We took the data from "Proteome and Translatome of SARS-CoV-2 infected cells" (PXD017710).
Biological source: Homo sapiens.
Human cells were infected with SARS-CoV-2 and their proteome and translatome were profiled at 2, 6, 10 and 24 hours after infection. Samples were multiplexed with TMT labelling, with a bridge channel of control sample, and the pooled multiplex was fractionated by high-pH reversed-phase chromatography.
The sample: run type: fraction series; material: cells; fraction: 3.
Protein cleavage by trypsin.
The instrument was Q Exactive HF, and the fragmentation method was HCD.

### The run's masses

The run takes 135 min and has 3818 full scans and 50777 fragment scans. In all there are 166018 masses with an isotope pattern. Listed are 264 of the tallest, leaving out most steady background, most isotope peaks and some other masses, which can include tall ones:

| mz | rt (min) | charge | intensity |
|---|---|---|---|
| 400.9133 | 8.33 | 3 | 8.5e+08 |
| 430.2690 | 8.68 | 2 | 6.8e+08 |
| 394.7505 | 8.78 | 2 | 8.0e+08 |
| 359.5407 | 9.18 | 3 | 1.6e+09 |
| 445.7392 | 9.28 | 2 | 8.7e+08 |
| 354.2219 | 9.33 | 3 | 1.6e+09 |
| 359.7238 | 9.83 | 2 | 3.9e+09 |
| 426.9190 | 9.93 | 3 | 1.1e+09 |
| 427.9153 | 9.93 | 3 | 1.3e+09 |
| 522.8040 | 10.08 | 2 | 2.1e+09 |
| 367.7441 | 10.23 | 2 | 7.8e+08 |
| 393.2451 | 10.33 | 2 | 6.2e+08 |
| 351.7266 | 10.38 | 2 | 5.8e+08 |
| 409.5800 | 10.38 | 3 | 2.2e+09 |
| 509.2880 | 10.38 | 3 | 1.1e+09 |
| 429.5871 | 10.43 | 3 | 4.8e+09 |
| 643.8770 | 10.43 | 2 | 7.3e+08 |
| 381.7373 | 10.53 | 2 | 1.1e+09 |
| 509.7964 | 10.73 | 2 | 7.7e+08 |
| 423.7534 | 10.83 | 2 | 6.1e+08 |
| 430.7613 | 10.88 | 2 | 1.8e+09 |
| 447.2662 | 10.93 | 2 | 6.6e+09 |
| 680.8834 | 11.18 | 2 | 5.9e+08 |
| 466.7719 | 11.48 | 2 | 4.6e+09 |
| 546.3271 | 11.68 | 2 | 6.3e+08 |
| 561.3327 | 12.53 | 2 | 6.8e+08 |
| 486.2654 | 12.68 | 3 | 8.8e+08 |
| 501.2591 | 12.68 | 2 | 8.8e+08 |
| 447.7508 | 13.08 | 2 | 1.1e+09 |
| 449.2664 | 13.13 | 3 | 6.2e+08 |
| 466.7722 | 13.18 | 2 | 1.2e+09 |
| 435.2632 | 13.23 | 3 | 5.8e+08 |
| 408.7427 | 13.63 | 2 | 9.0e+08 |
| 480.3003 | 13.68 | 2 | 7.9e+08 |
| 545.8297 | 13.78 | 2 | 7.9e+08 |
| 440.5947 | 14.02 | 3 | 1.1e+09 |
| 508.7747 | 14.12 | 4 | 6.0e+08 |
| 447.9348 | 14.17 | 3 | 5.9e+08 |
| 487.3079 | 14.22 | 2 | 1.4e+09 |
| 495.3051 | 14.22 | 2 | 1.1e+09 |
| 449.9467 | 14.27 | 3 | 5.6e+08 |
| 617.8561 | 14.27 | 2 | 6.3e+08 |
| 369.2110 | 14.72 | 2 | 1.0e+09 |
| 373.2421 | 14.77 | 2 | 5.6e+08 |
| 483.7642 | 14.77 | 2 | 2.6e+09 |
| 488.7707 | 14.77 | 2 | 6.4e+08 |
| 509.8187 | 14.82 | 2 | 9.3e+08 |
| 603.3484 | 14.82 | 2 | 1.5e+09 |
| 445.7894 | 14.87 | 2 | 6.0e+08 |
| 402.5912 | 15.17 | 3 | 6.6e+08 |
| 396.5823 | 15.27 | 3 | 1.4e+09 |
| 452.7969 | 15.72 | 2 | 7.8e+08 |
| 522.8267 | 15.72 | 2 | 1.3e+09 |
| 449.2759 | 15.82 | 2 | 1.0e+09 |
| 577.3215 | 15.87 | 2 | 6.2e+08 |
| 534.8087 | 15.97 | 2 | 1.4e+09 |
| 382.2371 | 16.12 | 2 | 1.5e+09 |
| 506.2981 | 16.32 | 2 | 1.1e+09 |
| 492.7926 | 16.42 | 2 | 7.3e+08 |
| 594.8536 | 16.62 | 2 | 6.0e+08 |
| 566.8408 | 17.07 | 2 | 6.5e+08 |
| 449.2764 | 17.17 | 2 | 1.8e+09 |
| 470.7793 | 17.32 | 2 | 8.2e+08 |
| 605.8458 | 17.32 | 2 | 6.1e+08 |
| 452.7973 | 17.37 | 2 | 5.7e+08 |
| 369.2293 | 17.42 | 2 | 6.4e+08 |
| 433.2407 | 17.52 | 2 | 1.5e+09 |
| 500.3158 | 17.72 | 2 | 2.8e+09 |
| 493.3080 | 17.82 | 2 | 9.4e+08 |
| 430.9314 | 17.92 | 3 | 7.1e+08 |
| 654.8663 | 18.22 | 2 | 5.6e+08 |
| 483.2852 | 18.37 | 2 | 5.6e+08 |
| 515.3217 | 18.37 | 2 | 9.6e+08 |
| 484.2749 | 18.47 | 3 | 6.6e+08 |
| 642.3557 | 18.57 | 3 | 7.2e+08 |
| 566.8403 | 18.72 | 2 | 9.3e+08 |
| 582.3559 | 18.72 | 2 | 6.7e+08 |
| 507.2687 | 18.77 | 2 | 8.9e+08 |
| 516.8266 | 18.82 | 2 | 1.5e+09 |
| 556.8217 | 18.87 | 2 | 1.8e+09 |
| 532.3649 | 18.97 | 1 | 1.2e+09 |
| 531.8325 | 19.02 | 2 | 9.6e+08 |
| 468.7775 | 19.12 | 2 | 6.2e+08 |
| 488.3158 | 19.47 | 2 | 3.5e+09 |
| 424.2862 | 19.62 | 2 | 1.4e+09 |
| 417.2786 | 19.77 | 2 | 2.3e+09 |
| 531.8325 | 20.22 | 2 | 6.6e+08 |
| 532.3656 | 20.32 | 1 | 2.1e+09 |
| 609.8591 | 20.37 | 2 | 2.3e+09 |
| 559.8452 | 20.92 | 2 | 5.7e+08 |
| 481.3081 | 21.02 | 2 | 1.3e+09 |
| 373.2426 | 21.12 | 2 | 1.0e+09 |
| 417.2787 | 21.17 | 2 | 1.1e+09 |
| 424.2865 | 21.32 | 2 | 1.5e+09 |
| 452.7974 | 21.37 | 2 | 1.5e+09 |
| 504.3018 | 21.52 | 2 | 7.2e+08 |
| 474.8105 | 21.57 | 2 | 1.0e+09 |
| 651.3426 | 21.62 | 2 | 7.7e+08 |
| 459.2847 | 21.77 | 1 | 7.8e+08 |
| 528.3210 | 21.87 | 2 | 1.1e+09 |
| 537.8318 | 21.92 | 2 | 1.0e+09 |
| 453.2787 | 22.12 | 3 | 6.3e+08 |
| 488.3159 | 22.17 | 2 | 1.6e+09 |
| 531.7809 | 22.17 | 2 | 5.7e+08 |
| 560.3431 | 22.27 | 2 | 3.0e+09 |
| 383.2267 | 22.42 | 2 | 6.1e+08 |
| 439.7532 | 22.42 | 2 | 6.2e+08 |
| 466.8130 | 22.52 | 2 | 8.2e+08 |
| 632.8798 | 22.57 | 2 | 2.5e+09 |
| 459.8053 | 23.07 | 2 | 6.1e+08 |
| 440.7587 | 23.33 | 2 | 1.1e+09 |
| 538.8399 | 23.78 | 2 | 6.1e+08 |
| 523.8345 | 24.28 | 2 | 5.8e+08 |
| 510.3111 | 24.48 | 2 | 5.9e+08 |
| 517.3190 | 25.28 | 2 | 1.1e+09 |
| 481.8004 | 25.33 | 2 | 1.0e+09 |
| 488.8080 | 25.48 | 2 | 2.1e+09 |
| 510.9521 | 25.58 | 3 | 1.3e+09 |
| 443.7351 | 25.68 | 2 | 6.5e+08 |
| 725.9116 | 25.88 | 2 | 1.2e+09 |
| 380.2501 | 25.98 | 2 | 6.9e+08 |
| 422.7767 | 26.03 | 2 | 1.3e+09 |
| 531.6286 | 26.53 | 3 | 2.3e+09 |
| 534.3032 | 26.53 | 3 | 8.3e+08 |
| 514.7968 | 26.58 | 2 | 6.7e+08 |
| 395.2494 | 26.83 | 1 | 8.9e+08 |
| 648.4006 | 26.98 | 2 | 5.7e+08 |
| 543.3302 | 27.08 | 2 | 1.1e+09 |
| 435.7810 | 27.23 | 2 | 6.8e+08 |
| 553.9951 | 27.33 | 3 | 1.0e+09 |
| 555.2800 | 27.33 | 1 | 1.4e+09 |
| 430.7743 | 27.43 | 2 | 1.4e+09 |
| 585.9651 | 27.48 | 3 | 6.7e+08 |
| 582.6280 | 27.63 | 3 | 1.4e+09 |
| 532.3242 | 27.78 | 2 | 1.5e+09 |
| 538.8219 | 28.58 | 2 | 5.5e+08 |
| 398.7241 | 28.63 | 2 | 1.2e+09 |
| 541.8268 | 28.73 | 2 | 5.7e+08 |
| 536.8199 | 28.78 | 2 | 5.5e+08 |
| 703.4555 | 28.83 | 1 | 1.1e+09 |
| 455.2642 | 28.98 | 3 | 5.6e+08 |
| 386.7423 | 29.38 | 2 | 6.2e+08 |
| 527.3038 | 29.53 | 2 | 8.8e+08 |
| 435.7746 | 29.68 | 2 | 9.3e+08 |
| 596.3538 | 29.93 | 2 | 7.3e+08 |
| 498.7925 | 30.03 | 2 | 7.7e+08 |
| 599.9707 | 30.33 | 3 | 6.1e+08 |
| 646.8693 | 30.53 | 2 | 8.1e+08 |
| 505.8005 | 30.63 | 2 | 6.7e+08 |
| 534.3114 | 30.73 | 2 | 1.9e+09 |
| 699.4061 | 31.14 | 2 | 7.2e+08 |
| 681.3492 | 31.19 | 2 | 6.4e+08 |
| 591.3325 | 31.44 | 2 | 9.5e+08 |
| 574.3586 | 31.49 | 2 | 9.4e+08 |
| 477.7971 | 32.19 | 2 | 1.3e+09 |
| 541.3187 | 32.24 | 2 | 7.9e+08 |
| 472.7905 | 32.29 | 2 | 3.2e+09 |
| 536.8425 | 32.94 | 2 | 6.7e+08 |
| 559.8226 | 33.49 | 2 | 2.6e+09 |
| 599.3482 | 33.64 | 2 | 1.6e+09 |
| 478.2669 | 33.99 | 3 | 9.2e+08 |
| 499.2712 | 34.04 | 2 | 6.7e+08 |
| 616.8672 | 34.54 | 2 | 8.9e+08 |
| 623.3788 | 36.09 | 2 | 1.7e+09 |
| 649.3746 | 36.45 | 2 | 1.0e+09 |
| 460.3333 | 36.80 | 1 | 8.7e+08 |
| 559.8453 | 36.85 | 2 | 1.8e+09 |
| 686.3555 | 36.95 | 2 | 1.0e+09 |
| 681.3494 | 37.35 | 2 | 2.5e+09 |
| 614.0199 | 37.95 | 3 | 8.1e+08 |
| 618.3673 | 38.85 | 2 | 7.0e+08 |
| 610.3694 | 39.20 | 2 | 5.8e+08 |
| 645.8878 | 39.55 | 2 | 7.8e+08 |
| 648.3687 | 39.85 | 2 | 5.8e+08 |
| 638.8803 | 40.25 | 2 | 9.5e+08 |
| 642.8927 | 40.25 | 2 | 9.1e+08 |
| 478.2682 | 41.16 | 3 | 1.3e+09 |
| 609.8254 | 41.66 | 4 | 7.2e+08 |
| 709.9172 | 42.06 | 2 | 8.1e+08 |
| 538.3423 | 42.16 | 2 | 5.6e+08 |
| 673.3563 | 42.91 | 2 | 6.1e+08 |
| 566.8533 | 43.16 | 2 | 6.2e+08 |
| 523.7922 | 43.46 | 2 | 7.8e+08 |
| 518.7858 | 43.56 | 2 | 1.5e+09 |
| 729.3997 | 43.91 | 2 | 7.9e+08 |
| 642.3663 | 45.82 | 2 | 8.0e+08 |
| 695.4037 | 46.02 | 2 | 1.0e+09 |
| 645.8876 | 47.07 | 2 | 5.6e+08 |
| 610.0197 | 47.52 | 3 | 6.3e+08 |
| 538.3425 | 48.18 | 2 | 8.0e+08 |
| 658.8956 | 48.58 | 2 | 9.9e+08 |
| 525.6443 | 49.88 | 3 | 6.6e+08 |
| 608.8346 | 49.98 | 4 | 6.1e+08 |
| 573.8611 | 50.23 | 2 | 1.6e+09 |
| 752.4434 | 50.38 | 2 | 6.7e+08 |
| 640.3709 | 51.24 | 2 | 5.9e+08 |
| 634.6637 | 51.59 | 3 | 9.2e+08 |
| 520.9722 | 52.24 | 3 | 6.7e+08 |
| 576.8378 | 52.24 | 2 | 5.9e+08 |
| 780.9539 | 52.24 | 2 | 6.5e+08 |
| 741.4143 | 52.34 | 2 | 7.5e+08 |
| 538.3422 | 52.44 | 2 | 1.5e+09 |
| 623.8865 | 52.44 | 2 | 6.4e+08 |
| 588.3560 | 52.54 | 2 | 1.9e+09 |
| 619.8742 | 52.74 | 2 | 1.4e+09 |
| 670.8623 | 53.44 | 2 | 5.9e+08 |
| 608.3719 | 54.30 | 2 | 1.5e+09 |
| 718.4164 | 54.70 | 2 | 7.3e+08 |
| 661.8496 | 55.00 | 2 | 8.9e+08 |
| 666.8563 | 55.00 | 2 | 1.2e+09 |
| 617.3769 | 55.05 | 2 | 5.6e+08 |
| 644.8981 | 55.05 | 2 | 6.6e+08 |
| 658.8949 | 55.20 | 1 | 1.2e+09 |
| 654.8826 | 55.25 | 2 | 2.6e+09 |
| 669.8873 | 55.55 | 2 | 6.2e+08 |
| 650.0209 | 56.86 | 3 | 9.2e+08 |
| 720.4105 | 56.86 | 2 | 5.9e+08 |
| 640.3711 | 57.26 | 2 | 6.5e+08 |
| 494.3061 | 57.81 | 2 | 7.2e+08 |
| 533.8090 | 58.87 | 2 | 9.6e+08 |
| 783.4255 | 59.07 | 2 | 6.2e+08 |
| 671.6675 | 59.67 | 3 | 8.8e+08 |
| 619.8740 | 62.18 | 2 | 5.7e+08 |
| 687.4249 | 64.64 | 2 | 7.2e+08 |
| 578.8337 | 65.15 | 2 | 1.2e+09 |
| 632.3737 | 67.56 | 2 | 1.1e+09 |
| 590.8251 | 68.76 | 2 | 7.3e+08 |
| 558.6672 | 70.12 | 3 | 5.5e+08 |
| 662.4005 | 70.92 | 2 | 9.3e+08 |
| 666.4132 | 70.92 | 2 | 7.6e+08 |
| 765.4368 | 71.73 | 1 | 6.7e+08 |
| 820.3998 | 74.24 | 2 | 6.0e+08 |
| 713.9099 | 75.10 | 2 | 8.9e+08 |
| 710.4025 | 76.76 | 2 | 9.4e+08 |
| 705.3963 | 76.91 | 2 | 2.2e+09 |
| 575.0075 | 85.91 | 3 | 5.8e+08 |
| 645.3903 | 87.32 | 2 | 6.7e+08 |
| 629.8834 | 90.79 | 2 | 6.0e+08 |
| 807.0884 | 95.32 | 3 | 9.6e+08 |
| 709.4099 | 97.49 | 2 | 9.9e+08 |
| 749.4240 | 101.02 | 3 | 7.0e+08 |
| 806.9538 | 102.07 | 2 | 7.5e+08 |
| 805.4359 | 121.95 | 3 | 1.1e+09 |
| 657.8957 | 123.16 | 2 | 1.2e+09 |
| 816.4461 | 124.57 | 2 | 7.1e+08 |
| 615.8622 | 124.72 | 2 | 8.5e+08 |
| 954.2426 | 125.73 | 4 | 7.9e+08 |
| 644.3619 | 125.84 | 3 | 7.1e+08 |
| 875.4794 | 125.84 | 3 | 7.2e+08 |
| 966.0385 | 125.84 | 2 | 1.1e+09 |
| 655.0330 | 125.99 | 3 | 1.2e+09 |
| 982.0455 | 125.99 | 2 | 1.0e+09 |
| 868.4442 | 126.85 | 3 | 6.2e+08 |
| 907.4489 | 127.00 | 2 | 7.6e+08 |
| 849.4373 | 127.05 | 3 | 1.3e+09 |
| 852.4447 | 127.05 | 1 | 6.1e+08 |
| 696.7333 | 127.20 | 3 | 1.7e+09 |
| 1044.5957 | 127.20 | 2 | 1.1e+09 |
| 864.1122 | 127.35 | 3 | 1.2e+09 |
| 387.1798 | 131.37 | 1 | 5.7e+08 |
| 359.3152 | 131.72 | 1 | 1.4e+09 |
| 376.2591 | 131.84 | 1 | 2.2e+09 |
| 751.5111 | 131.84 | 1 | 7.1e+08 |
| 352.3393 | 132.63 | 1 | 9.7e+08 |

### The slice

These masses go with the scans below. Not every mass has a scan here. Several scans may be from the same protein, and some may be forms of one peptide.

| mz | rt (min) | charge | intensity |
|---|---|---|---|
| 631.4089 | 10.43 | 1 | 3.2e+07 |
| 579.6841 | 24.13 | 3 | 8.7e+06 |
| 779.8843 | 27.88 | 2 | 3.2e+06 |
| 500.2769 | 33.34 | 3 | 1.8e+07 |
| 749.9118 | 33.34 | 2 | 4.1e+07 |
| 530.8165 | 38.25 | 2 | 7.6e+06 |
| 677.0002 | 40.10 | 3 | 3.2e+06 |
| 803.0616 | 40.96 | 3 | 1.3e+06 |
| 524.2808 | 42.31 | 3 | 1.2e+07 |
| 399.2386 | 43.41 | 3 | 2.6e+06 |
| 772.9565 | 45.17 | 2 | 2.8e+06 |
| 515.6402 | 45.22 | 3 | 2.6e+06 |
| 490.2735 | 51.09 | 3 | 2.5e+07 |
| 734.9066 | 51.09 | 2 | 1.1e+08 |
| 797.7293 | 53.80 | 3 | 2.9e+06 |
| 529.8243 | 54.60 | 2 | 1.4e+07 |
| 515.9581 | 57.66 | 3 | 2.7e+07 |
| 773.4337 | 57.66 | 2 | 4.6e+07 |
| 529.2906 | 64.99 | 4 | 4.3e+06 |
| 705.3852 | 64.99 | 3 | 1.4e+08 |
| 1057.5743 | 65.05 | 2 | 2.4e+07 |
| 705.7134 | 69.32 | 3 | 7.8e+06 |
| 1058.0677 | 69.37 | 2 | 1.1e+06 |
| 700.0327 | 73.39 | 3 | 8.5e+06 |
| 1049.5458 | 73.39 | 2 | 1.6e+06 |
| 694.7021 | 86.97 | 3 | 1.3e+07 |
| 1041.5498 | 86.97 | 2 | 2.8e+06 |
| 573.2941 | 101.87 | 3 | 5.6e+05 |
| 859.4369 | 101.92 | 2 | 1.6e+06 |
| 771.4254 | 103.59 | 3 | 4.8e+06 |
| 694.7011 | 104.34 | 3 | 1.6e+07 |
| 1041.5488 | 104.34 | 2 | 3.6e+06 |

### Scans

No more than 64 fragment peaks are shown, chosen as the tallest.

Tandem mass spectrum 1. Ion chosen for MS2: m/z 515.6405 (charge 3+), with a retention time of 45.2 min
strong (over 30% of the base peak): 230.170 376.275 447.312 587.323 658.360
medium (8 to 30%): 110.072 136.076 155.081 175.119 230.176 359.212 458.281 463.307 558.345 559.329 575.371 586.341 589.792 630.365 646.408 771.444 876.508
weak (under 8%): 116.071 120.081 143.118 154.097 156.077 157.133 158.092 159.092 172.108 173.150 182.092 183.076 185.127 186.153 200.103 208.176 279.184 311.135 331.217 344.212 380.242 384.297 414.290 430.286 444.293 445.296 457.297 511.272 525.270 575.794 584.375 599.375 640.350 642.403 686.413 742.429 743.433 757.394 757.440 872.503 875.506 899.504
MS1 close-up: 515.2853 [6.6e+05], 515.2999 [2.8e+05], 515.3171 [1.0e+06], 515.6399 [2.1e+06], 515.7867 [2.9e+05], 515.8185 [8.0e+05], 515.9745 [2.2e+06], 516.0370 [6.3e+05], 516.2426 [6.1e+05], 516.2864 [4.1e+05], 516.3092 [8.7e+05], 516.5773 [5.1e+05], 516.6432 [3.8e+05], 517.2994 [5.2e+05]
Fragment annotation:
157.133	int(AI-CO)
172.108	int(QA-CO)
185.127	int(AI)
200.103	int(QA)
230.170	tag ion
331.217	a1
359.212	b1
376.275	y1
430.286	a2
447.312	y2
458.281	b2
558.345	y3-NH3
559.329	a3
575.371	y3
587.323	b3
630.365	a4
640.350	b4-H2O
646.408	y4
658.360	b4
757.440	y5-NH3
771.444	b5
899.504	b6
First choice: (+229.16)-EVEAIQAQAK(+229.16)
ID confidence: 99%
Source protein: Spectrin beta chain, non-erythrocytic 2 (SPTBN2, O15020)

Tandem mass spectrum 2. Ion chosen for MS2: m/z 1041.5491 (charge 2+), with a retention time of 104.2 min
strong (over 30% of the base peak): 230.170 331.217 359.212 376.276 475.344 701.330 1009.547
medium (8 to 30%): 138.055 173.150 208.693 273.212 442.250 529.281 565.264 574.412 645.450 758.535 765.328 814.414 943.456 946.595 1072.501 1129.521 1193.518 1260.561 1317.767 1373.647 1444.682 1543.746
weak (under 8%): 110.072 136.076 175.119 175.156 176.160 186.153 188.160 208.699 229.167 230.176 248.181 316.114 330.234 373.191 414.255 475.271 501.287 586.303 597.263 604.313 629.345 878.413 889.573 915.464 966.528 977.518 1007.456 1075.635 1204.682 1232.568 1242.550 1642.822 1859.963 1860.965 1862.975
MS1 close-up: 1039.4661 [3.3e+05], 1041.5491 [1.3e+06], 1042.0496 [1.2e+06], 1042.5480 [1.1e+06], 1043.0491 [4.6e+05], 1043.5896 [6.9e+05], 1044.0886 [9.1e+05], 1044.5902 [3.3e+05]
Fragment annotation:
230.170	tag ion
316.114	int(EEG)
331.217	a1
359.212	b1
373.191	int(GMLA)
376.276	y1
442.250	b2-CH4SO
475.344	y2
529.281	b3-CH4SO
574.412	y3
586.303	b4-CH4SO
645.450	y4
701.330	b5-CH4SO
758.535	y5
765.328	b5
814.414	b6-CH4SO
878.413	b6
889.573	y6
943.456	b7-CH4SO
946.595	y7
1007.456	b7
1009.547	precursor-CH4SO++
1072.501	b8-CH4SO
1075.635	y8
1129.521	b9-CH4SO
1193.518	b9
1204.682	y9
1260.561	b10-CH4SO
1317.767	y10
1373.647	b11-CH4SO
1444.682	b12-CH4SO
1543.746	b13-CH4SO
1642.822	b14-CH4SO
First choice: (+229.16)-EM(+15.99)SGDLEEGMLAVVK(+229.16)
ID confidence: 99%
Source protein: Annexin A11 (ANXA11, P50995)

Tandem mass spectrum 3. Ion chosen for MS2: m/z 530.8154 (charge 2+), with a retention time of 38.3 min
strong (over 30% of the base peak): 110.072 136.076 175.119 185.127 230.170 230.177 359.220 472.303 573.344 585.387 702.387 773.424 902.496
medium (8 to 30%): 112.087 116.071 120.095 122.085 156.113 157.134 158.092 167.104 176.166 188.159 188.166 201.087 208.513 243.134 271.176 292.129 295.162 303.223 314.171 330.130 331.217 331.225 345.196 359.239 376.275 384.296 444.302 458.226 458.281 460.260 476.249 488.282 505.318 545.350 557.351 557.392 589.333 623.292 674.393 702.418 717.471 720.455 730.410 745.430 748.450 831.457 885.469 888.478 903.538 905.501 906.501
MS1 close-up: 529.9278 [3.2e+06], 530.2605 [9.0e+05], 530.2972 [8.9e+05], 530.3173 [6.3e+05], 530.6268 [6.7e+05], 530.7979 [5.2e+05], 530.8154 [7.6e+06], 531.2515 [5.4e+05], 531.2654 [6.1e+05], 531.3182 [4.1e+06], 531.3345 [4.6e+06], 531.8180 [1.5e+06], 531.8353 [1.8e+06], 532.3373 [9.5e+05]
Fragment annotation:
112.087	imm(R-NH3)
158.092	y1-NH3
175.119	y1
230.170	tag ion
271.176	y2-NH3
303.223	a1
314.171	int(EAI)
330.130	int(EEA)
331.217	b1
359.239	y3
444.302	b2
488.282	y4
545.350	a3
573.344	b3
674.393	a4
702.387	b4
730.410	y6
745.430	a5
773.424	b5
First choice: (+229.16)-TLEEAIR
ID confidence: 95%
Source protein: Annexin A11 (ANXA11, P50995) (or a close relative)

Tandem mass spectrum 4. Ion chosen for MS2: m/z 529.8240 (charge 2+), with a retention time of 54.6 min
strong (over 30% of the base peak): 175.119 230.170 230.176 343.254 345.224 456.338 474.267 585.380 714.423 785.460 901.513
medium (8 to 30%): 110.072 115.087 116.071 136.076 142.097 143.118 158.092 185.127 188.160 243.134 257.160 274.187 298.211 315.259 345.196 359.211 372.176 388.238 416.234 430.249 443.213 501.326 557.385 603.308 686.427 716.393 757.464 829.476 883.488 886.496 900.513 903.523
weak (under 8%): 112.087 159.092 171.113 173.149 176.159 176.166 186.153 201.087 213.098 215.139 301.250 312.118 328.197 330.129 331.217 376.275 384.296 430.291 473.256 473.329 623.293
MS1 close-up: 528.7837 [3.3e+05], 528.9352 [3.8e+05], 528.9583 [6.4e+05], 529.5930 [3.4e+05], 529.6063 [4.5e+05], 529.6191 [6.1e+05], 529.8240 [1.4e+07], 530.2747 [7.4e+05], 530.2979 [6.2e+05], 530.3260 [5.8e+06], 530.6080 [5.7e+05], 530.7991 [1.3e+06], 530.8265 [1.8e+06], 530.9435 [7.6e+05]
Fragment annotation:
112.087	imm(R-NH3)
143.118	int(AV-CO)
158.092	y1-NH3
171.113	int(AV)
175.119	y1
201.087	int(EA)
215.139	int(LE-CO)
230.170	tag ion
243.134	int(LE)
257.160	y2-NH3
274.187	y2
312.118	int(EEA-H2O)
315.259	a1
328.197	y3-NH3
330.129	int(EEA)
343.254	b1
345.224	y3
372.176	int(LEE)
443.213	int(LEEA)
456.338	b2
474.267	y4
557.385	a3
585.380	b3
603.308	y5
686.427	a4
714.423	b4
716.393	y6
757.464	a5
785.460	b5
First choice: (+229.16)-LLEEAVR
ID confidence: 99%
Source protein: Lipolysis-stimulated lipoprotein receptor (LSR, Q86X29) (or a close relative)

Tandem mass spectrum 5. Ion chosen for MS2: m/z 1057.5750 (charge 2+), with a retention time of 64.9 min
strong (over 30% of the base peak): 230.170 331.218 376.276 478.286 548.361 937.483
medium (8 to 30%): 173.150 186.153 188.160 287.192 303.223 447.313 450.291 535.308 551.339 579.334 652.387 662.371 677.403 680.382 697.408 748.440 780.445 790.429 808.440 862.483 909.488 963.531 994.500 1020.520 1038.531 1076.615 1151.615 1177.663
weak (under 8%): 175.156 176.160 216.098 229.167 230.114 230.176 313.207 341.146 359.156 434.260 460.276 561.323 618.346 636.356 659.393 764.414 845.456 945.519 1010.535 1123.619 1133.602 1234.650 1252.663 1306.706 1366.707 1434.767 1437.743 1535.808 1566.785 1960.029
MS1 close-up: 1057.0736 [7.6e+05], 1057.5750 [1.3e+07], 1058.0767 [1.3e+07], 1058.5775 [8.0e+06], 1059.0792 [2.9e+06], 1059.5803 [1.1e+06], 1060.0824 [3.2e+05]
Fragment annotation:
216.098	int(TN)
230.114	int(TQ)
230.170	tag ion
303.223	a1
331.218	b1
341.146	int(TQE-H2O)
359.156	int(TQE)
376.276	y1
447.313	y2
450.291	a2
460.276	b2-H2O
478.286	b2
548.361	y3
551.339	a3
561.323	b3-H2O
579.334	b3
652.387	a4
659.393	y4-H2O
662.371	b4-H2O
677.403	y4
680.382	b4
748.440	y5
780.445	a5
790.429	b5-H2O
808.440	b5
845.456	y6-NH3
862.483	y6
909.488	a6
937.483	b6
945.519	y7-H2O
963.531	y7
1010.535	a7
1020.520	b7-H2O
1038.531	b7
1076.615	y8
1123.619	a8
1133.602	b8-H2O
1151.615	b8
1177.663	y9
1234.650	b9-H2O
1252.663	b9
1306.706	y10
1366.707	b10
1434.767	y11
1437.743	b11
1535.808	y12
1566.785	b12
First choice: (+229.16)-TFTTQETITNAETAK(+229.16)
ID confidence: 99%
Source protein: Glucose-6-phosphate isomerase (GPI, P06744)

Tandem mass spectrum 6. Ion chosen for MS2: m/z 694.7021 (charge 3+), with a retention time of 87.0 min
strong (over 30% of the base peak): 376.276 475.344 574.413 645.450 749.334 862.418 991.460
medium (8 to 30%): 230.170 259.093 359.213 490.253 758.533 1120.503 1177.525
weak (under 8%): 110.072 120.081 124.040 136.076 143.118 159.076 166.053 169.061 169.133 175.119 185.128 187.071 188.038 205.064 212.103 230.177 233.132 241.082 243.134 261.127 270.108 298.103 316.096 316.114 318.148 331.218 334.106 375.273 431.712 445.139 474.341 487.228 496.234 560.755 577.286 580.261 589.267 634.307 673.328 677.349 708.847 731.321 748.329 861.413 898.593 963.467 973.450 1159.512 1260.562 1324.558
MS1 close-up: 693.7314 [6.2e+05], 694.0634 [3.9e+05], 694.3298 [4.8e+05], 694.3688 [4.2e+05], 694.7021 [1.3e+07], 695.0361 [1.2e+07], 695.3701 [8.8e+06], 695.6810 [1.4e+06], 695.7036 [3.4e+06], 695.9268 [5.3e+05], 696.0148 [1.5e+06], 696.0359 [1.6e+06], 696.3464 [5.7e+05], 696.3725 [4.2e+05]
Same neutral mass as scan 2, in a different charge state, but 17 min earlier. A modification may sit on another residue here, which would move the fragments between the two sites. Shared peaks include scan 2's b1, y1, y2, y3, y4 and y5.
Fragment annotation:
159.076	int(EG-CO)
169.061	int(EG-H2O)
185.128	int(LA)
187.071	int(EG)
205.064	int(GM(+15.99))
230.170	tag ion
233.132	int(M(+15.99)L-CO)
241.082	int(EE-H2O)
243.134	int(LE)
259.093	int(EE)
261.127	int(M(+15.99)L)
298.103	int(EEG-H2O)
316.096	int(EGM(+15.99)-H2O)
316.114	int(EEG)
318.148	int(GM(+15.99)L)
331.218	a1
334.106	int(EGM(+15.99))
359.213	b1
376.276	y1
475.344	y2
490.253	b2
574.413	y3
577.286	b3
634.307	b4
645.450	y4
731.321	b5-H2O
749.334	b5
758.533	y5
862.418	b6
898.593	y7-CH4SO
963.467	a7
973.450	b7-H2O
991.460	b7
1120.503	b8
1159.512	b9-H2O
1177.525	b9
1260.562	b10-CH4SO
1324.558	b10
First choice: (+229.16)-EMSGDLEEGM(+15.99)LAVVK(+229.16)
ID confidence: 99%
Source protein: Annexin A11 (ANXA11, P50995)

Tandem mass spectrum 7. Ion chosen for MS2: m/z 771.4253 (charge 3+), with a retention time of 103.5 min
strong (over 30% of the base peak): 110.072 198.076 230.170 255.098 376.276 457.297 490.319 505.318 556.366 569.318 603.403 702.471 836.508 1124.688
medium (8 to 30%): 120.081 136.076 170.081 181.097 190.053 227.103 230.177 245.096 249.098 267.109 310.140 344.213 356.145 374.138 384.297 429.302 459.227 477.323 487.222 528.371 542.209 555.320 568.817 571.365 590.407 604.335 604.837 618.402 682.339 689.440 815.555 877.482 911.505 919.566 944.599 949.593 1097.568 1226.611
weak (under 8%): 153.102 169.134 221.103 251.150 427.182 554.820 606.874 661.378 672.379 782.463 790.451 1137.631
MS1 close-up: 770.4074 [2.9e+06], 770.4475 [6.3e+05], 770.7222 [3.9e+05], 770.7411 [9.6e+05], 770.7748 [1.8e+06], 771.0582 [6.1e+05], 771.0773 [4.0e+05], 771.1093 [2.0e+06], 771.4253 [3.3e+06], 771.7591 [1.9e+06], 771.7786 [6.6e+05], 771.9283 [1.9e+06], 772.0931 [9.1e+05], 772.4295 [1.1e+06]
Fragment annotation:
110.072	imm(H)
120.081	imm(F)
227.103	int(PE)
230.170	tag ion
249.098	int(EH-H2O)
251.150	int(HL)
267.109	int(EH)
344.213	b1
356.145	int(PEE)
376.276	y1
427.182	int(PEEA)
429.302	a2
457.297	b2
505.318	y2
528.371	a3
542.209	int(PEEAD)
556.366	b3
618.402	y3
682.339	b10++
689.440	y4
782.463	b5
836.508	y5
911.505	b6
949.593	y6
1097.568	b8
1226.611	b9
First choice: (+229.16)-NLVPEEADEHLFALEK(+229.16)
ID confidence: 99%
Source protein: Glutathione-specific gamma-glutamylcyclotransferase 2 (CHAC2, Q8WUX2)

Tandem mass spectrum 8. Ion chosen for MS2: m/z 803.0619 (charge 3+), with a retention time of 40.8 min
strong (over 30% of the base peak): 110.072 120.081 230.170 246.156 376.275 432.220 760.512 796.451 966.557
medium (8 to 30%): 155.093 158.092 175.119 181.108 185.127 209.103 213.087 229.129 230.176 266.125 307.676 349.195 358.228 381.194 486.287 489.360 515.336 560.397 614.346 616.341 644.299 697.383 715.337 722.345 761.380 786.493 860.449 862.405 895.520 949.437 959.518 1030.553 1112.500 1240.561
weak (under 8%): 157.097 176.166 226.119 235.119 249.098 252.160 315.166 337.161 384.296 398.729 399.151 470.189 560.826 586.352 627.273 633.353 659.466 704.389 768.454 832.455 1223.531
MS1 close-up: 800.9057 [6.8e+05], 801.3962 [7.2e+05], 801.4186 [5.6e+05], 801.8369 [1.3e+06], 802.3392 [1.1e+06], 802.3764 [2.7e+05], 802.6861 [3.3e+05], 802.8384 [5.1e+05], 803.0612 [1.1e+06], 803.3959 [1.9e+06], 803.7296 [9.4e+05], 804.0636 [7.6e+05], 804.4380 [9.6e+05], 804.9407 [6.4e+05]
Fragment annotation:
110.072	imm(H)
120.081	imm(F)
158.092	y1-NH3
175.119	y1
181.108	int(AH-CO)
209.103	int(AH)
213.087	int(PD)
229.129	y2-NH3
230.170	tag ion
246.156	y2
266.125	int(HQ)
337.161	int(AHQ)
358.228	b1
399.151	int(PDGE)
432.220	y4
470.189	int(PDGEA)
486.287	b2
586.352	a3
614.346	b3
627.273	y6-NH3
644.299	y6
697.383	b4-CH4SO
715.337	y7
761.380	b4
796.451	b5-CH4SO
832.455	a5
860.449	b5
862.405	y8
895.520	b6-CH4SO
949.437	y9
959.518	b6
966.557	b7-CH4SO
1030.553	b7
1112.500	y10
1223.531	y11-NH3
1240.561	y11
First choice: (+229.16)-QQQM(+15.99)VVAHQYSFAPDGEAR
ID confidence: 99%
Source protein: Tensin-3 (TNS3, Q68CZ2)

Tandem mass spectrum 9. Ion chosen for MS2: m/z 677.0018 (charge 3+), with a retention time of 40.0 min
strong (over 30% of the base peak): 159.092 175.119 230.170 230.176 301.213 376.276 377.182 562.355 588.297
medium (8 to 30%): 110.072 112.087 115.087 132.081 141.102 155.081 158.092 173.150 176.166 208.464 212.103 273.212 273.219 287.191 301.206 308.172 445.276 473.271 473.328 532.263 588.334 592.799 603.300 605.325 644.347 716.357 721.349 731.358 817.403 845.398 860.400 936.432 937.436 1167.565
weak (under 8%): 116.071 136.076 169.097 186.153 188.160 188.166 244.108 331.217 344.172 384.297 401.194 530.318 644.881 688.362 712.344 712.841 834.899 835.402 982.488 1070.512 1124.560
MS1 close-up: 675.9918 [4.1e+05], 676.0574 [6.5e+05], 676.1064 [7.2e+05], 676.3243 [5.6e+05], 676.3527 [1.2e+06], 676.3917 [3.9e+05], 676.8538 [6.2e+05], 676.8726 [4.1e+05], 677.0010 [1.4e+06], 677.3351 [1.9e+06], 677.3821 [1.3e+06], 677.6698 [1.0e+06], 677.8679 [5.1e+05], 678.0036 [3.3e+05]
Fragment annotation:
112.087	imm(R-NH3)
158.092	y1-NH3
159.092	imm(W)
175.119	y1
230.170	tag ion
287.191	b1
344.172	y2-NH3
401.194	y3-NH3
445.276	a2
473.271	b2
532.263	y5
588.297	b3
592.799	y11++
603.300	y6
688.362	a4
712.344	y13-H2O++
712.841	y13-NH3++
716.357	b4
721.349	y13++
731.358	y7
817.403	a5
834.899	b14++
835.402	b14++ M+1
845.398	b5
860.400	y8
1070.512	y10-NH3
1167.565	y11-NH3
First choice: (+229.16)-GWDQEPAREQAGGGWR
ID confidence: 99%
Source protein: Lipolysis-stimulated lipoprotein receptor (LSR, Q86X29)

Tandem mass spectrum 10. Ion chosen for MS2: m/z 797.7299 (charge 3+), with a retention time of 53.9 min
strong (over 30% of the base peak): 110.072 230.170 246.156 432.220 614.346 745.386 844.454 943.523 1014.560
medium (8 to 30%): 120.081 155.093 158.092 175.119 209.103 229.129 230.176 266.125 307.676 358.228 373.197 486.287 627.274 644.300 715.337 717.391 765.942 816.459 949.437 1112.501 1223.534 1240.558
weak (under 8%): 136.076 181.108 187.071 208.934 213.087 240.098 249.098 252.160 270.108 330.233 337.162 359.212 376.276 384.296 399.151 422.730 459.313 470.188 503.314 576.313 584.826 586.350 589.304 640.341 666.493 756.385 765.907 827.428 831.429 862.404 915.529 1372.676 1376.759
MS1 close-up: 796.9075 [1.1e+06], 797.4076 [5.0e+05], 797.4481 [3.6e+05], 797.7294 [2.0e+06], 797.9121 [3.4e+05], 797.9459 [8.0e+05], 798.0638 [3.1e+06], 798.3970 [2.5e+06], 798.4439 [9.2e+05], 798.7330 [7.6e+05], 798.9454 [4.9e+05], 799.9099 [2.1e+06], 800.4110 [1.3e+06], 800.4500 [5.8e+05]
Against scan 8, the neutral mass is about 16.00 Da lighter. Shared peaks include scan 8's y2, y4, y6, y7, y8, y9, y10 and y11. Shifted by that mass: scan 8's b4 to 745.386, b5 to 844.454, b6 to 943.523, b7 to 1014.560.
Fragment annotation:
110.072	imm(H)
120.081	imm(F)
136.076	imm(Y)
158.092	y1-NH3
175.119	y1
181.108	int(AH-CO)
187.071	int(GE)
209.103	int(AH)
213.087	int(PD)
229.129	y2-NH3
230.170	tag ion
246.156	y2
266.125	int(HQ)
270.108	int(PDG)
330.233	a1
337.162	int(AHQ)
358.228	b1
399.151	int(PDGE)
432.220	y4
470.188	int(PDGEA)
486.287	b2
576.313	b8++
586.350	a3
614.346	b3
627.274	y6-NH3
640.341	b9++
644.300	y6
715.337	y7
717.391	a4
745.386	b4
756.385	b11-H2O++
816.459	a5
827.428	b5-NH3
844.454	b5
862.404	y8
915.529	a6
943.523	b6
949.437	y9
1014.560	b7
1112.501	y10
1223.534	y11-NH3
1240.558	y11
First choice: (+229.16)-QQQMVVAHQYSFAPDGEAR
ID confidence: 99%
Source protein: Tensin-3 (TNS3, Q68CZ2)

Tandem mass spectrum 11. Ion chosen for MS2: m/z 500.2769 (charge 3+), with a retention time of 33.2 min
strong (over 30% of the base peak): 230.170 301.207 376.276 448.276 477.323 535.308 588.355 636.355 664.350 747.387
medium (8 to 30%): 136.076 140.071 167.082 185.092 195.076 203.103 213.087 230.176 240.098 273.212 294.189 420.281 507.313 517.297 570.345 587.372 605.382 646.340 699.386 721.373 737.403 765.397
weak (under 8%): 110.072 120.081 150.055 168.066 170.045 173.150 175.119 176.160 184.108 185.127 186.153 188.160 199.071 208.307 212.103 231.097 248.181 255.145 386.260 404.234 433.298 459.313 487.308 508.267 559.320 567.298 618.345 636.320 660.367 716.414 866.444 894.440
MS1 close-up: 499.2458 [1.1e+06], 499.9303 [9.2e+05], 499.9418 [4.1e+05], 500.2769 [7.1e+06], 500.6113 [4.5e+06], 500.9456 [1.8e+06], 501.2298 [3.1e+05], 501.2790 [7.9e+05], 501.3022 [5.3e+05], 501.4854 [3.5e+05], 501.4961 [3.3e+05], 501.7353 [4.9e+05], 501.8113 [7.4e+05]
Fragment annotation:
120.081	imm(F)
203.103	int(ET-CO)
213.087	int(ET-H2O)
230.170	tag ion
231.097	int(ET)
273.212	a1
294.189	y3-H2O++
301.207	b1
376.276	y1
420.281	a2
448.276	b2
459.313	y2-H2O
477.323	y2
507.313	a3
517.297	b3-H2O
535.308	b3
587.372	y3-H2O
588.355	y3-NH3
605.382	y3
636.355	a4
646.340	b4-H2O
664.350	b4
716.414	y4-H2O
737.403	a5
747.387	b5-H2O
765.397	b5
866.444	a6
894.440	b6
First choice: (+229.16)-AFSETEQTK(+229.16)
ID confidence: 99%
Source protein: eIF5-mimic protein 1 (BZW2, Q9Y6E2)

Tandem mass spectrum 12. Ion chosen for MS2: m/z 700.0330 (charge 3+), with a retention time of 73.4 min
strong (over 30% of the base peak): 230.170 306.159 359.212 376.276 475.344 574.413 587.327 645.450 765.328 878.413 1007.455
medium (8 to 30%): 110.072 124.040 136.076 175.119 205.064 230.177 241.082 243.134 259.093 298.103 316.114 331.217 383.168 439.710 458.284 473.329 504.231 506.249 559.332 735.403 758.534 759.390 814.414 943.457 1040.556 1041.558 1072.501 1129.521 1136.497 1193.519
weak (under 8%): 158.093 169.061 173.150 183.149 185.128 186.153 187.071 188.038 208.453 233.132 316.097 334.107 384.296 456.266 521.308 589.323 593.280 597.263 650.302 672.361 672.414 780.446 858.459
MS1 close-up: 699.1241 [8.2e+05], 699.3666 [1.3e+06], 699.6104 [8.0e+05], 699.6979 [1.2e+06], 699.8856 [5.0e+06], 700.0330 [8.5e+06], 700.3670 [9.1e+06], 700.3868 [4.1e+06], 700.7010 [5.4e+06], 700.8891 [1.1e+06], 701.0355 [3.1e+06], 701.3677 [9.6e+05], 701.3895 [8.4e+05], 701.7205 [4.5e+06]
Against scan 6, this peptide measures about 15.99 Da heavier. The peaks in common include that scan's b1, y1, y2, y3, y4 and y5. Moved by the same mass: scan 6's b2 to 506.249, b3 to 593.280, b4 to 650.302, b5 to 765.328, b6 to 878.413.
Fragment annotation:
169.061	int(EG-H2O)
185.128	int(LA)
187.071	int(EG)
205.064	int(GM(+15.99))
230.170	tag ion
241.082	int(EE-H2O)
243.134	int(LE)
259.093	int(EE)
298.103	int(EEG-H2O)
316.097	int(EGM(+15.99)-H2O)
316.114	int(EEG)
331.217	a1
334.107	int(EGM(+15.99))
359.212	b1
376.276	y1
475.344	y2
506.249	b2
574.413	y3
593.280	b3
645.450	y4
650.302	b4
758.534	y5
765.328	b5
814.414	b6-CH4SO
878.413	b6
943.457	b7-CH4SO
1007.455	b7
1072.501	b8-CH4SO
1129.521	b9-CH4SO
1136.497	b8
1193.519	b9
First choice: (+229.16)-EM(+15.99)SGDLEEGM(+15.99)LAVVK(+229.16)
ID confidence: 99%
Source protein: Annexin A11 (ANXA11, P50995)

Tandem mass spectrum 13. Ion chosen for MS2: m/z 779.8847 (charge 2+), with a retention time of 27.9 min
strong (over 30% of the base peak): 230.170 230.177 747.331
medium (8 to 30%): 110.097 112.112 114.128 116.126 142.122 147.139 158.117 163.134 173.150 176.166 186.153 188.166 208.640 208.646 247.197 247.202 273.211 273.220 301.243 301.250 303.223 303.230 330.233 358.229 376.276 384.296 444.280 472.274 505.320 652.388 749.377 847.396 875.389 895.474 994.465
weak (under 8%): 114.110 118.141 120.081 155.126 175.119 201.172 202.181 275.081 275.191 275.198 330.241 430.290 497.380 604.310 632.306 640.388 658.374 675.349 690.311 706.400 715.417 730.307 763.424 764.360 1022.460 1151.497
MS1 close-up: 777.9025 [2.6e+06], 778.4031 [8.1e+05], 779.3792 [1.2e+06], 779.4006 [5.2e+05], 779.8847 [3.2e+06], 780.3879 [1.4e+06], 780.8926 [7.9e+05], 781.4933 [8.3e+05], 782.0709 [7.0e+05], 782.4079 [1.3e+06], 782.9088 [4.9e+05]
Fragment annotation: none made
First choice: not identified

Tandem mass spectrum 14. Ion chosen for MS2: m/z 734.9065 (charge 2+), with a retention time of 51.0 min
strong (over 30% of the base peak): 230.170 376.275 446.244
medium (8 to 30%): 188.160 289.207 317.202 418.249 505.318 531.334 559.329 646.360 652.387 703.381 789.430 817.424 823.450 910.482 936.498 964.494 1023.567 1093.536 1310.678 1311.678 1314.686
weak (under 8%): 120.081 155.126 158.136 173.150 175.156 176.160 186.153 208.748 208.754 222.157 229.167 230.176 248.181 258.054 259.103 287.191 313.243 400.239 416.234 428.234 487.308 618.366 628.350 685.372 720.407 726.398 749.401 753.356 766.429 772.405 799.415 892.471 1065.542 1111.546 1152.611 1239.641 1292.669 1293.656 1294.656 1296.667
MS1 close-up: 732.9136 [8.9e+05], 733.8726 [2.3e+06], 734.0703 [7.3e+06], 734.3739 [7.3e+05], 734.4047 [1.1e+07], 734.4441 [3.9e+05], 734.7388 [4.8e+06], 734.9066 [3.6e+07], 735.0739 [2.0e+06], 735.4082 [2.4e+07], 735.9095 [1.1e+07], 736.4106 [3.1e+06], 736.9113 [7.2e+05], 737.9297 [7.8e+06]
Fragment annotation:
120.081	imm(F)
230.170	tag ion
259.103	int(SGN)
289.207	a1
317.202	b1
376.275	y1
418.249	a2
428.234	b2-H2O
446.244	b2
487.308	y2-H2O
505.318	y2
531.334	a3
559.329	b3
618.366	a4
628.350	b4-H2O
646.360	b4
652.387	y3
685.372	b5-H2O
703.381	b5
726.398	precursor-NH3++
749.401	y4-NH3
766.429	y4
789.430	a6
799.415	b6-H2O
817.424	b6
823.450	y5
892.471	y6-H2O
910.482	y6
936.498	a7
964.494	b7
1023.567	y7
1065.542	a8
1093.536	b8
1152.611	y8
First choice: (+229.16)-SELSGNFEK(+229.16)
ID confidence: 99%
Source protein: Annexin A11 (ANXA11, P50995) (or a close relative)

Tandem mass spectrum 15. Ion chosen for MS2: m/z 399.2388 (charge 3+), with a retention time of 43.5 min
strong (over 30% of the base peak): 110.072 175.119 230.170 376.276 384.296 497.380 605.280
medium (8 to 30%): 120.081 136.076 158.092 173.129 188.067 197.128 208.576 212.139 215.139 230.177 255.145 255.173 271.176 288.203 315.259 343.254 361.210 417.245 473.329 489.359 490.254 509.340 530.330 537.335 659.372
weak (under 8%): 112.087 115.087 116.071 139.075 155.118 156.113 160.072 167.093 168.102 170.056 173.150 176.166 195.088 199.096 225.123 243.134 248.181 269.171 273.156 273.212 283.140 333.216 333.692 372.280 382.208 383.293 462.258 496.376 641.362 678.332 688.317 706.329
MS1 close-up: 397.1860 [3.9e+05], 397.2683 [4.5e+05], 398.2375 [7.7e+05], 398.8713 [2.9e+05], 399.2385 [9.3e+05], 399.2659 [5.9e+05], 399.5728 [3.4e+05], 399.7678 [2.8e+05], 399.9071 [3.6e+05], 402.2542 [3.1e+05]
Fragment annotation:
110.072	imm(H)
112.087	imm(R-NH3)
158.092	y1-NH3
175.119	y1
230.170	tag ion
269.171	b3++
271.176	y2-NH3
288.203	y2
315.259	a1
333.692	b4++
343.254	b1
372.280	a2
417.245	y3
509.340	a3
530.330	y4
537.335	b3
641.362	y5-H2O
659.372	y5
First choice: (+229.16)-LGHELELR
ID confidence: 99%
Source protein: Spectrin beta chain, non-erythrocytic 2 (SPTBN2, O15020)

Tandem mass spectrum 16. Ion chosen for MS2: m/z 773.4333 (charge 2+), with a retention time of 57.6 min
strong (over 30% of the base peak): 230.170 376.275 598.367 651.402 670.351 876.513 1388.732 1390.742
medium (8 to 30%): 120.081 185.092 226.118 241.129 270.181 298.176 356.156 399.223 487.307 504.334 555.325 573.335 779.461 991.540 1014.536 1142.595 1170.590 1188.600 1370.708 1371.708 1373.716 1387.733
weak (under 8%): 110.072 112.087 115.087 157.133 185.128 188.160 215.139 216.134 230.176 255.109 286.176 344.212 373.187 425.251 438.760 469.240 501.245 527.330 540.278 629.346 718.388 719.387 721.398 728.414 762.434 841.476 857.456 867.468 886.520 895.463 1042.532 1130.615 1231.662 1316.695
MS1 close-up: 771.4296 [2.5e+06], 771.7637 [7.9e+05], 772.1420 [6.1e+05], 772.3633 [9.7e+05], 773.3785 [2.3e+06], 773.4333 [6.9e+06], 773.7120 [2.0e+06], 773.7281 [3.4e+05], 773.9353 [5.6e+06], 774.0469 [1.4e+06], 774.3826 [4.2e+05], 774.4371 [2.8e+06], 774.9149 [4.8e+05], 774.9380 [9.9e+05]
Fragment annotation:
112.087	imm(R-NH3)
120.081	imm(F)
157.133	int(AL-CO)
185.092	b2
185.128	int(AL)
215.139	int(LT)
226.118	int(PQ)
230.170	tag ion
270.181	a3
286.176	int(ALT)
298.176	b3
373.187	int(PQF)
376.275	y1
399.223	b4
438.760	y5++
487.307	y2-NH3
501.245	int(PQFQ)
504.334	y2
527.330	a5
555.325	b5
651.402	y3
670.351	b6
762.434	y4-NH3
779.461	y4
867.468	a8
876.513	y5
895.463	b8
991.540	y6
1014.536	a9
1042.532	b9
1130.615	y7-NH3
1142.595	a10
1170.590	b10
1231.662	y8-NH3
First choice: (+42.01)-AALTRDPQFQK(+229.16)
ID confidence: 99%
Source protein: Glucose-6-phosphate isomerase (GPI, P06744)

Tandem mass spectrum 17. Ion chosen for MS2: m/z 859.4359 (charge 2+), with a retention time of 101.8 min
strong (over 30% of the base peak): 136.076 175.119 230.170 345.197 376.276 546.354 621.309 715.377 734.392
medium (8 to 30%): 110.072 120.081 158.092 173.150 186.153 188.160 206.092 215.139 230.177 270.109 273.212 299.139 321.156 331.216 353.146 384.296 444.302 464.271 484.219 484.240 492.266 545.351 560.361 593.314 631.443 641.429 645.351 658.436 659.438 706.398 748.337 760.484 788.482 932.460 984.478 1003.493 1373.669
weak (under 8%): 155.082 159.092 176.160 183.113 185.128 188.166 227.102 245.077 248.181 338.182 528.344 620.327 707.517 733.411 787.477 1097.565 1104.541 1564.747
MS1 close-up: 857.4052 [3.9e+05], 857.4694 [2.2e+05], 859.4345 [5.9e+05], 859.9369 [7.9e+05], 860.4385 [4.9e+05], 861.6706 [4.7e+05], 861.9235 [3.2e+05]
Fragment annotation:
120.081	imm(F)
136.076	imm(Y)
155.082	int(PG)
158.092	y1-NH3
175.119	y1
215.139	int(TL)
230.170	tag ion
270.109	int(PGD)
321.156	y2-NH3
338.182	y2
345.197	b1
464.271	a2
484.219	y3-NH3
484.240	int(PGDTL)
492.266	b2
593.314	a3
621.309	b3
706.398	a4
715.377	y5
734.392	b4
984.478	y8
1003.493	b7
1097.565	y9
1104.541	b8
1373.669	y11
First choice: (+229.16)-DFELPGDTLYYR
ID confidence: 99%
Source protein: Zinc finger ZZ-type and EF-hand domain-containing protein 1 (ZZEF1, O43149)

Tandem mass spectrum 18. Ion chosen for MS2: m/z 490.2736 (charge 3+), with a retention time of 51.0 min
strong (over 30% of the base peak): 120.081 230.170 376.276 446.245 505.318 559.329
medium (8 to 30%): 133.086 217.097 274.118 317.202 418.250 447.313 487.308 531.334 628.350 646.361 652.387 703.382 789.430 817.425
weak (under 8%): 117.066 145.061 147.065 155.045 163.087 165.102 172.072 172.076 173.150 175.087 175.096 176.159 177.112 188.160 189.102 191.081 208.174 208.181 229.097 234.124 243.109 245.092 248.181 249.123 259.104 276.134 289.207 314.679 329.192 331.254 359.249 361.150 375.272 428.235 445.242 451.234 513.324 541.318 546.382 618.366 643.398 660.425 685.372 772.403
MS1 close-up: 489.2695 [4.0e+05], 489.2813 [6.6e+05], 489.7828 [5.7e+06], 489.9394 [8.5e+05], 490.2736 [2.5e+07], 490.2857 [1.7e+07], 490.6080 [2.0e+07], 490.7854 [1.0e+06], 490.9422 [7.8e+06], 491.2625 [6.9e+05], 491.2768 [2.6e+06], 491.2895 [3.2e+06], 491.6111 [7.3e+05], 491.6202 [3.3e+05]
Same neutral mass as scan 14, at another charge and at about the same time. The peaks in common include scan 14's b2, b3, b4, b5, b6, y1, y2 and y3.
Fragment annotation:
117.066	int(SG-CO)
120.081	imm(F)
145.061	int(SG)
172.072	int(GN)
230.170	tag ion
259.104	int(SGN)
289.207	a1
317.202	b1
359.249	y1-NH3
376.276	y1
418.250	a2
428.235	b2-H2O
446.245	b2
487.308	y2-H2O
505.318	y2
531.334	a3
541.318	b3-H2O
559.329	b3
618.366	a4
628.350	b4-H2O
646.361	b4
652.387	y3
685.372	b5-H2O
703.382	b5
789.430	a6
817.425	b6
First choice: (+229.16)-SELSGNFEK(+229.16)
ID confidence: 99%
Source protein: Annexin A11 (ANXA11, P50995) (or a close relative)

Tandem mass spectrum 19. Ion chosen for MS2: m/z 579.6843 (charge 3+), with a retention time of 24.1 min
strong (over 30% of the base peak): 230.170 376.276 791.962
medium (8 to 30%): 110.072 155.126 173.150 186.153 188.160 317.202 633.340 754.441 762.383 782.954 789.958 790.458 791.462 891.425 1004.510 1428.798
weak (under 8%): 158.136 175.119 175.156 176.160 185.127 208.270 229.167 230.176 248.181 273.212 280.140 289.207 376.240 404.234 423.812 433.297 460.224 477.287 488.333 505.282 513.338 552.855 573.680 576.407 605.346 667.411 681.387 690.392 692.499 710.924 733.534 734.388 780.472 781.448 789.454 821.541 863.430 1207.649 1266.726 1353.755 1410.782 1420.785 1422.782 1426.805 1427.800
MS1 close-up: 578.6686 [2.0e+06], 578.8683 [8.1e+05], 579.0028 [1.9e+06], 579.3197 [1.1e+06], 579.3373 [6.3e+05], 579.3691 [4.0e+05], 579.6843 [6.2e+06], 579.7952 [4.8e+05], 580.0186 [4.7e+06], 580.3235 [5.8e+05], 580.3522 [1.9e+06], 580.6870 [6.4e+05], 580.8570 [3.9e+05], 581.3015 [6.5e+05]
Fragment annotation:
230.170	tag ion
289.207	a1
317.202	b1
376.240	a2
376.276	y1
404.234	b2
423.812	y3++
477.287	a3
488.333	y4++
505.282	b3
552.855	y5++
573.680	precursor-H2O+++
605.346	a4
633.340	b4
667.411	y7++
681.387	b8++
710.924	y8++
733.534	y2
734.388	a5
762.383	b5
863.430	a6
891.425	b6
1004.510	b7
First choice: (+229.16)-SSTQEEIK(+229.16)K(+229.16)
ID confidence: 99%
Source protein: Cofilin-2 (CFL2, Q9Y281)

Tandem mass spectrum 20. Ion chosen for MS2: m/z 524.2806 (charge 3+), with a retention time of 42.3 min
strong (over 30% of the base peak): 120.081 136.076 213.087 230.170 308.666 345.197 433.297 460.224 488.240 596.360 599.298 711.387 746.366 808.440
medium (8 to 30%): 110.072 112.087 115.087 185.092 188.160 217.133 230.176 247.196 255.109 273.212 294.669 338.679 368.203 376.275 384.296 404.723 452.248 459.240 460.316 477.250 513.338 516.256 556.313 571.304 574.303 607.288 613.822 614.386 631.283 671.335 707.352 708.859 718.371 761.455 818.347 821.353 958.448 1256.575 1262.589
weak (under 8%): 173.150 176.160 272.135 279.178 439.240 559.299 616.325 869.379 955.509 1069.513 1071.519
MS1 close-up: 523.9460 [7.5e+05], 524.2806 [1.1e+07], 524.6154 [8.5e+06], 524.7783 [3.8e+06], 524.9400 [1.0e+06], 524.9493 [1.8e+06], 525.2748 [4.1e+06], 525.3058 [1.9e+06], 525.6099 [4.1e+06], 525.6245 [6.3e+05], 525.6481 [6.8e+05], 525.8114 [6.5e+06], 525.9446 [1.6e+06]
Fragment annotation:
112.087	imm(R-NH3)
120.081	imm(F)
136.076	imm(Y)
185.092	int(PD-CO)
213.087	int(PD)
230.170	tag ion
272.135	int(DR)
308.666	b3++
345.197	b1
376.275	y1
404.723	y5++
433.297	y2
460.224	b2
488.240	b6++
516.256	int(DRFP)
556.313	y7++
596.360	y3
599.298	b3-NH3
613.822	y8++
616.325	b3
711.387	y4
746.366	b4-NH3
808.440	y5
955.509	y6
958.448	b6-NH3
First choice: (+229.16)-DDRFPDYGK(+229.16)
ID confidence: 99%
Source protein: Tensin-3 (TNS3, Q68CZ2)

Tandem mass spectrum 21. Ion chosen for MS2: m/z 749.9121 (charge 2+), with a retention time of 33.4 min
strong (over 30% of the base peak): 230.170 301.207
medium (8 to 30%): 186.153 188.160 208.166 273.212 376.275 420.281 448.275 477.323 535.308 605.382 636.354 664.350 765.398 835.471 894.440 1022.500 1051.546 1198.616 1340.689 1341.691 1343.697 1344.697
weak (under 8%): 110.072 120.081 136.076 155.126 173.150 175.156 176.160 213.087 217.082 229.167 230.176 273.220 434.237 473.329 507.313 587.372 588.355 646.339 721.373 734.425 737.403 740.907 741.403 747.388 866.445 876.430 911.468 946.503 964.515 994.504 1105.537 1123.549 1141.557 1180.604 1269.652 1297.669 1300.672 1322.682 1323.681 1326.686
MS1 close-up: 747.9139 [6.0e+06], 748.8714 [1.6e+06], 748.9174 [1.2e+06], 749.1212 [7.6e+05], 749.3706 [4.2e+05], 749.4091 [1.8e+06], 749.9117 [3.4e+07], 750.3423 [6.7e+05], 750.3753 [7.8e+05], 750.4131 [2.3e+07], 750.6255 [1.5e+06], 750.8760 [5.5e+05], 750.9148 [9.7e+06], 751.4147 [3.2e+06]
Same neutral mass as scan 11, at another charge and at about the same time. Recurring here: scan 11's b2, b3, b4, b5, b6, y1, y2 and y3.
Fragment annotation:
120.081	imm(F)
217.082	int(SE)
230.170	tag ion
273.212	a1
301.207	b1
376.275	y1
420.281	a2
448.275	b2
477.323	y2
507.313	a3
535.308	b3
587.372	y3-H2O
588.355	y3-NH3
605.382	y3
636.354	a4
646.339	b4-H2O
664.350	b4
734.425	y4
737.403	a5
740.907	precursor-H2O++
741.403	precursor-NH3++
747.388	b5-H2O
765.398	b5
835.471	y5
866.445	a6
876.430	b6-H2O
894.440	b6
946.503	y6-H2O
964.515	y6
994.504	a7
1022.500	b7
1051.546	y7
1105.537	b8-H2O
1123.549	b8
1180.604	y8-H2O
1198.616	y8
First choice: (+229.16)-AFSETEQTK(+229.16)
ID confidence: 99%
Source protein: eIF5-mimic protein 1 (BZW2, Q9Y6E2)

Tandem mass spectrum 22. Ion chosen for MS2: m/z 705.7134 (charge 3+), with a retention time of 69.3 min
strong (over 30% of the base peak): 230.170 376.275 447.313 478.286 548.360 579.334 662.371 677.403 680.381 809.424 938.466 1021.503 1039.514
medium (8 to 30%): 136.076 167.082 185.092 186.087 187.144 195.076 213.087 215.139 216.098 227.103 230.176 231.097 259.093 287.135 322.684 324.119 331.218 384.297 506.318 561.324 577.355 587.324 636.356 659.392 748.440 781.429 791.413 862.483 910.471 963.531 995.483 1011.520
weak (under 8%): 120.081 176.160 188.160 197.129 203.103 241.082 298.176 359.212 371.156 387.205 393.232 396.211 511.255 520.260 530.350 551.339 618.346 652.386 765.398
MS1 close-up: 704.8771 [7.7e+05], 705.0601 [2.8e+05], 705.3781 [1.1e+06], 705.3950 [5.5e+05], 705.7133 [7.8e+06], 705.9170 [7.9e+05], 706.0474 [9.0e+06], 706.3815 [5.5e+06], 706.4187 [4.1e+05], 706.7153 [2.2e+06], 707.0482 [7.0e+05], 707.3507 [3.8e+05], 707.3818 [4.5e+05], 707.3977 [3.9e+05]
Against scan 5, the neutral mass is about 0.98 Da heavier. The peaks in common include scan 5's b4, y1, y2, y3, y4, y5, y6 and y7. Moved by the same mass: that scan's b5 to 809.424, b6 to 938.466, b7 to 1039.514.
Fragment annotation:
120.081	imm(F)
185.092	int(TT-H2O)
186.087	int(NA)
187.144	int(TI-CO)
197.129	int(TI-H2O)
203.103	int(TT)
213.087	int(TQ(+0.98)-H2O)
215.139	int(TI)
216.098	int(TN)
230.170	tag ion
231.097	int(TQ(+0.98))
241.082	int(Q(+0.98)E-H2O)
259.093	int(Q(+0.98)E)
287.135	int(TNA)
331.218	b1
376.275	y1
447.313	y2
478.286	b2
530.350	y3-H2O
548.360	y3
551.339	a3
561.324	b3-H2O
579.334	b3
652.386	a4
659.392	y4-H2O
662.371	b4-H2O
677.403	y4
680.381	b4
748.440	y5
781.429	a5
791.413	b5-H2O
809.424	b5
862.483	y6
910.471	a6
938.466	b6
963.531	y7
1011.520	a7
1021.503	b7-H2O
1039.514	b7
First choice: (+229.16)-TFTTQ(+0.98)ETITNAETAK(+229.16)
ID confidence: 99%
Source protein: Glucose-6-phosphate isomerase (GPI, P06744)

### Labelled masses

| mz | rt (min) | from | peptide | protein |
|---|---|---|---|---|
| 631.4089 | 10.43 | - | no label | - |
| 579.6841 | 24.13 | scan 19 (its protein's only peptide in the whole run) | (+229.16)-SSTQEEIK(+229.16)K(+229.16) | CFL2 (rests on one peptide) |
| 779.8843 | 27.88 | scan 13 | no label | - |
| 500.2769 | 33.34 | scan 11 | (+229.16)-AFSETEQTK(+229.16) | BZW2 |
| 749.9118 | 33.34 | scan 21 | (+229.16)-AFSETEQTK(+229.16) | BZW2 |
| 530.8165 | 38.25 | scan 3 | (+229.16)-TLEEAIR | ANXA11 (or a close relative) |
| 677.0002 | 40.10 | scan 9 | (+229.16)-GWDQEPAREQAGGGWR | LSR |
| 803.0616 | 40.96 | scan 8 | (+229.16)-QQQM(+15.99)VVAHQYSFAPDGEAR | TNS3 |
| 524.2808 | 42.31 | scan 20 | (+229.16)-DDRFPDYGK(+229.16) | TNS3 |
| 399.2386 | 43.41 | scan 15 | (+229.16)-LGHELELR | SPTBN2 |
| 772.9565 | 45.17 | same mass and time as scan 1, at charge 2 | (+229.16)-EVEAIQAQAK(+229.16) | SPTBN2 |
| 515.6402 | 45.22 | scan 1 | (+229.16)-EVEAIQAQAK(+229.16) | SPTBN2 |
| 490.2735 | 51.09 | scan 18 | (+229.16)-SELSGNFEK(+229.16) | ANXA11 (or a close relative) |
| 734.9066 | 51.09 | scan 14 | (+229.16)-SELSGNFEK(+229.16) | ANXA11 (or a close relative) |
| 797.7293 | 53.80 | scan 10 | (+229.16)-QQQMVVAHQYSFAPDGEAR | TNS3 |
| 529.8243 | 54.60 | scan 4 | (+229.16)-LLEEAVR | LSR (or a close relative) |
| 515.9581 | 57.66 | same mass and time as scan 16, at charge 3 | (+42.01)-AALTRDPQFQK(+229.16) | GPI |
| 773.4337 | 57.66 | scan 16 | (+42.01)-AALTRDPQFQK(+229.16) | GPI |
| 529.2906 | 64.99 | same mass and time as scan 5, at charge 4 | (+229.16)-TFTTQETITNAETAK(+229.16) | GPI |
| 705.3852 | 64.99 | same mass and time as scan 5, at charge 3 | (+229.16)-TFTTQETITNAETAK(+229.16) | GPI |
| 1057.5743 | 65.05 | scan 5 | (+229.16)-TFTTQETITNAETAK(+229.16) | GPI |
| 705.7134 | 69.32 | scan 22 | (+229.16)-TFTTQ(+0.98)ETITNAETAK(+229.16) | GPI |
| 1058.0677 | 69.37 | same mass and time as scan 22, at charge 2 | (+229.16)-TFTTQ(+0.98)ETITNAETAK(+229.16) | GPI |
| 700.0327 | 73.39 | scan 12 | (+229.16)-EM(+15.99)SGDLEEGM(+15.99)LAVVK(+229.16) | ANXA11 |
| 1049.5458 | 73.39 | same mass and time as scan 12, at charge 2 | (+229.16)-EM(+15.99)SGDLEEGM(+15.99)LAVVK(+229.16) | ANXA11 |
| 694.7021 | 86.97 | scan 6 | (+229.16)-EMSGDLEEGM(+15.99)LAVVK(+229.16) | ANXA11 |
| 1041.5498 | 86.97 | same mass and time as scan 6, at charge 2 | (+229.16)-EMSGDLEEGM(+15.99)LAVVK(+229.16) | ANXA11 |
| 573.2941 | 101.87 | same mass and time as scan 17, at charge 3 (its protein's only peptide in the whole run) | (+229.16)-DFELPGDTLYYR | ZZEF1 (rests on one peptide) |
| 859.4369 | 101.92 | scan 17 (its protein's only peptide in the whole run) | (+229.16)-DFELPGDTLYYR | ZZEF1 (rests on one peptide) |
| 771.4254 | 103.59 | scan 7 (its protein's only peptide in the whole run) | (+229.16)-NLVPEEADEHLFALEK(+229.16) | CHAC2 (rests on one peptide) |
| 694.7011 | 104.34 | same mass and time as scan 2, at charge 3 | (+229.16)-EM(+15.99)SGDLEEGMLAVVK(+229.16) | ANXA11 |
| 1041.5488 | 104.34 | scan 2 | (+229.16)-EM(+15.99)SGDLEEGMLAVVK(+229.16) | ANXA11 |

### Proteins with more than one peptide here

- Scans 1 and 15: 2 peptides of Spectrin beta chain, non-erythrocytic 2 (SPTBN2, O15020). These scans cover residues 1438-1447 and 1573-1580 of its 2390 residues.
- Scans 2, 3, 6, 12, 14 and 18: 3 peptides of Annexin A11 (ANXA11, P50995). These scans cover residues 256-264, 321-327 and 413-427 of its 505 residues. 2 of the peptides could also come from a close relative.
- Scans 4 and 9: 2 peptides of Lipolysis-stimulated lipoprotein receptor (LSR, Q86X29). These scans cover residues 470-485 and 590-596 of its 649 residues. 1 of the peptides could also come from a close relative.
- Scans 5, 16 and 22: 2 peptides of Glucose-6-phosphate isomerase (GPI, P06744). These scans cover residues 2-12 and 212-226 of its 558 residues.
- Scans 8, 10 and 20: 2 peptides of Tensin-3 (TNS3, Q68CZ2). These scans cover residues 285-293 and 592-610 of its 1445 residues.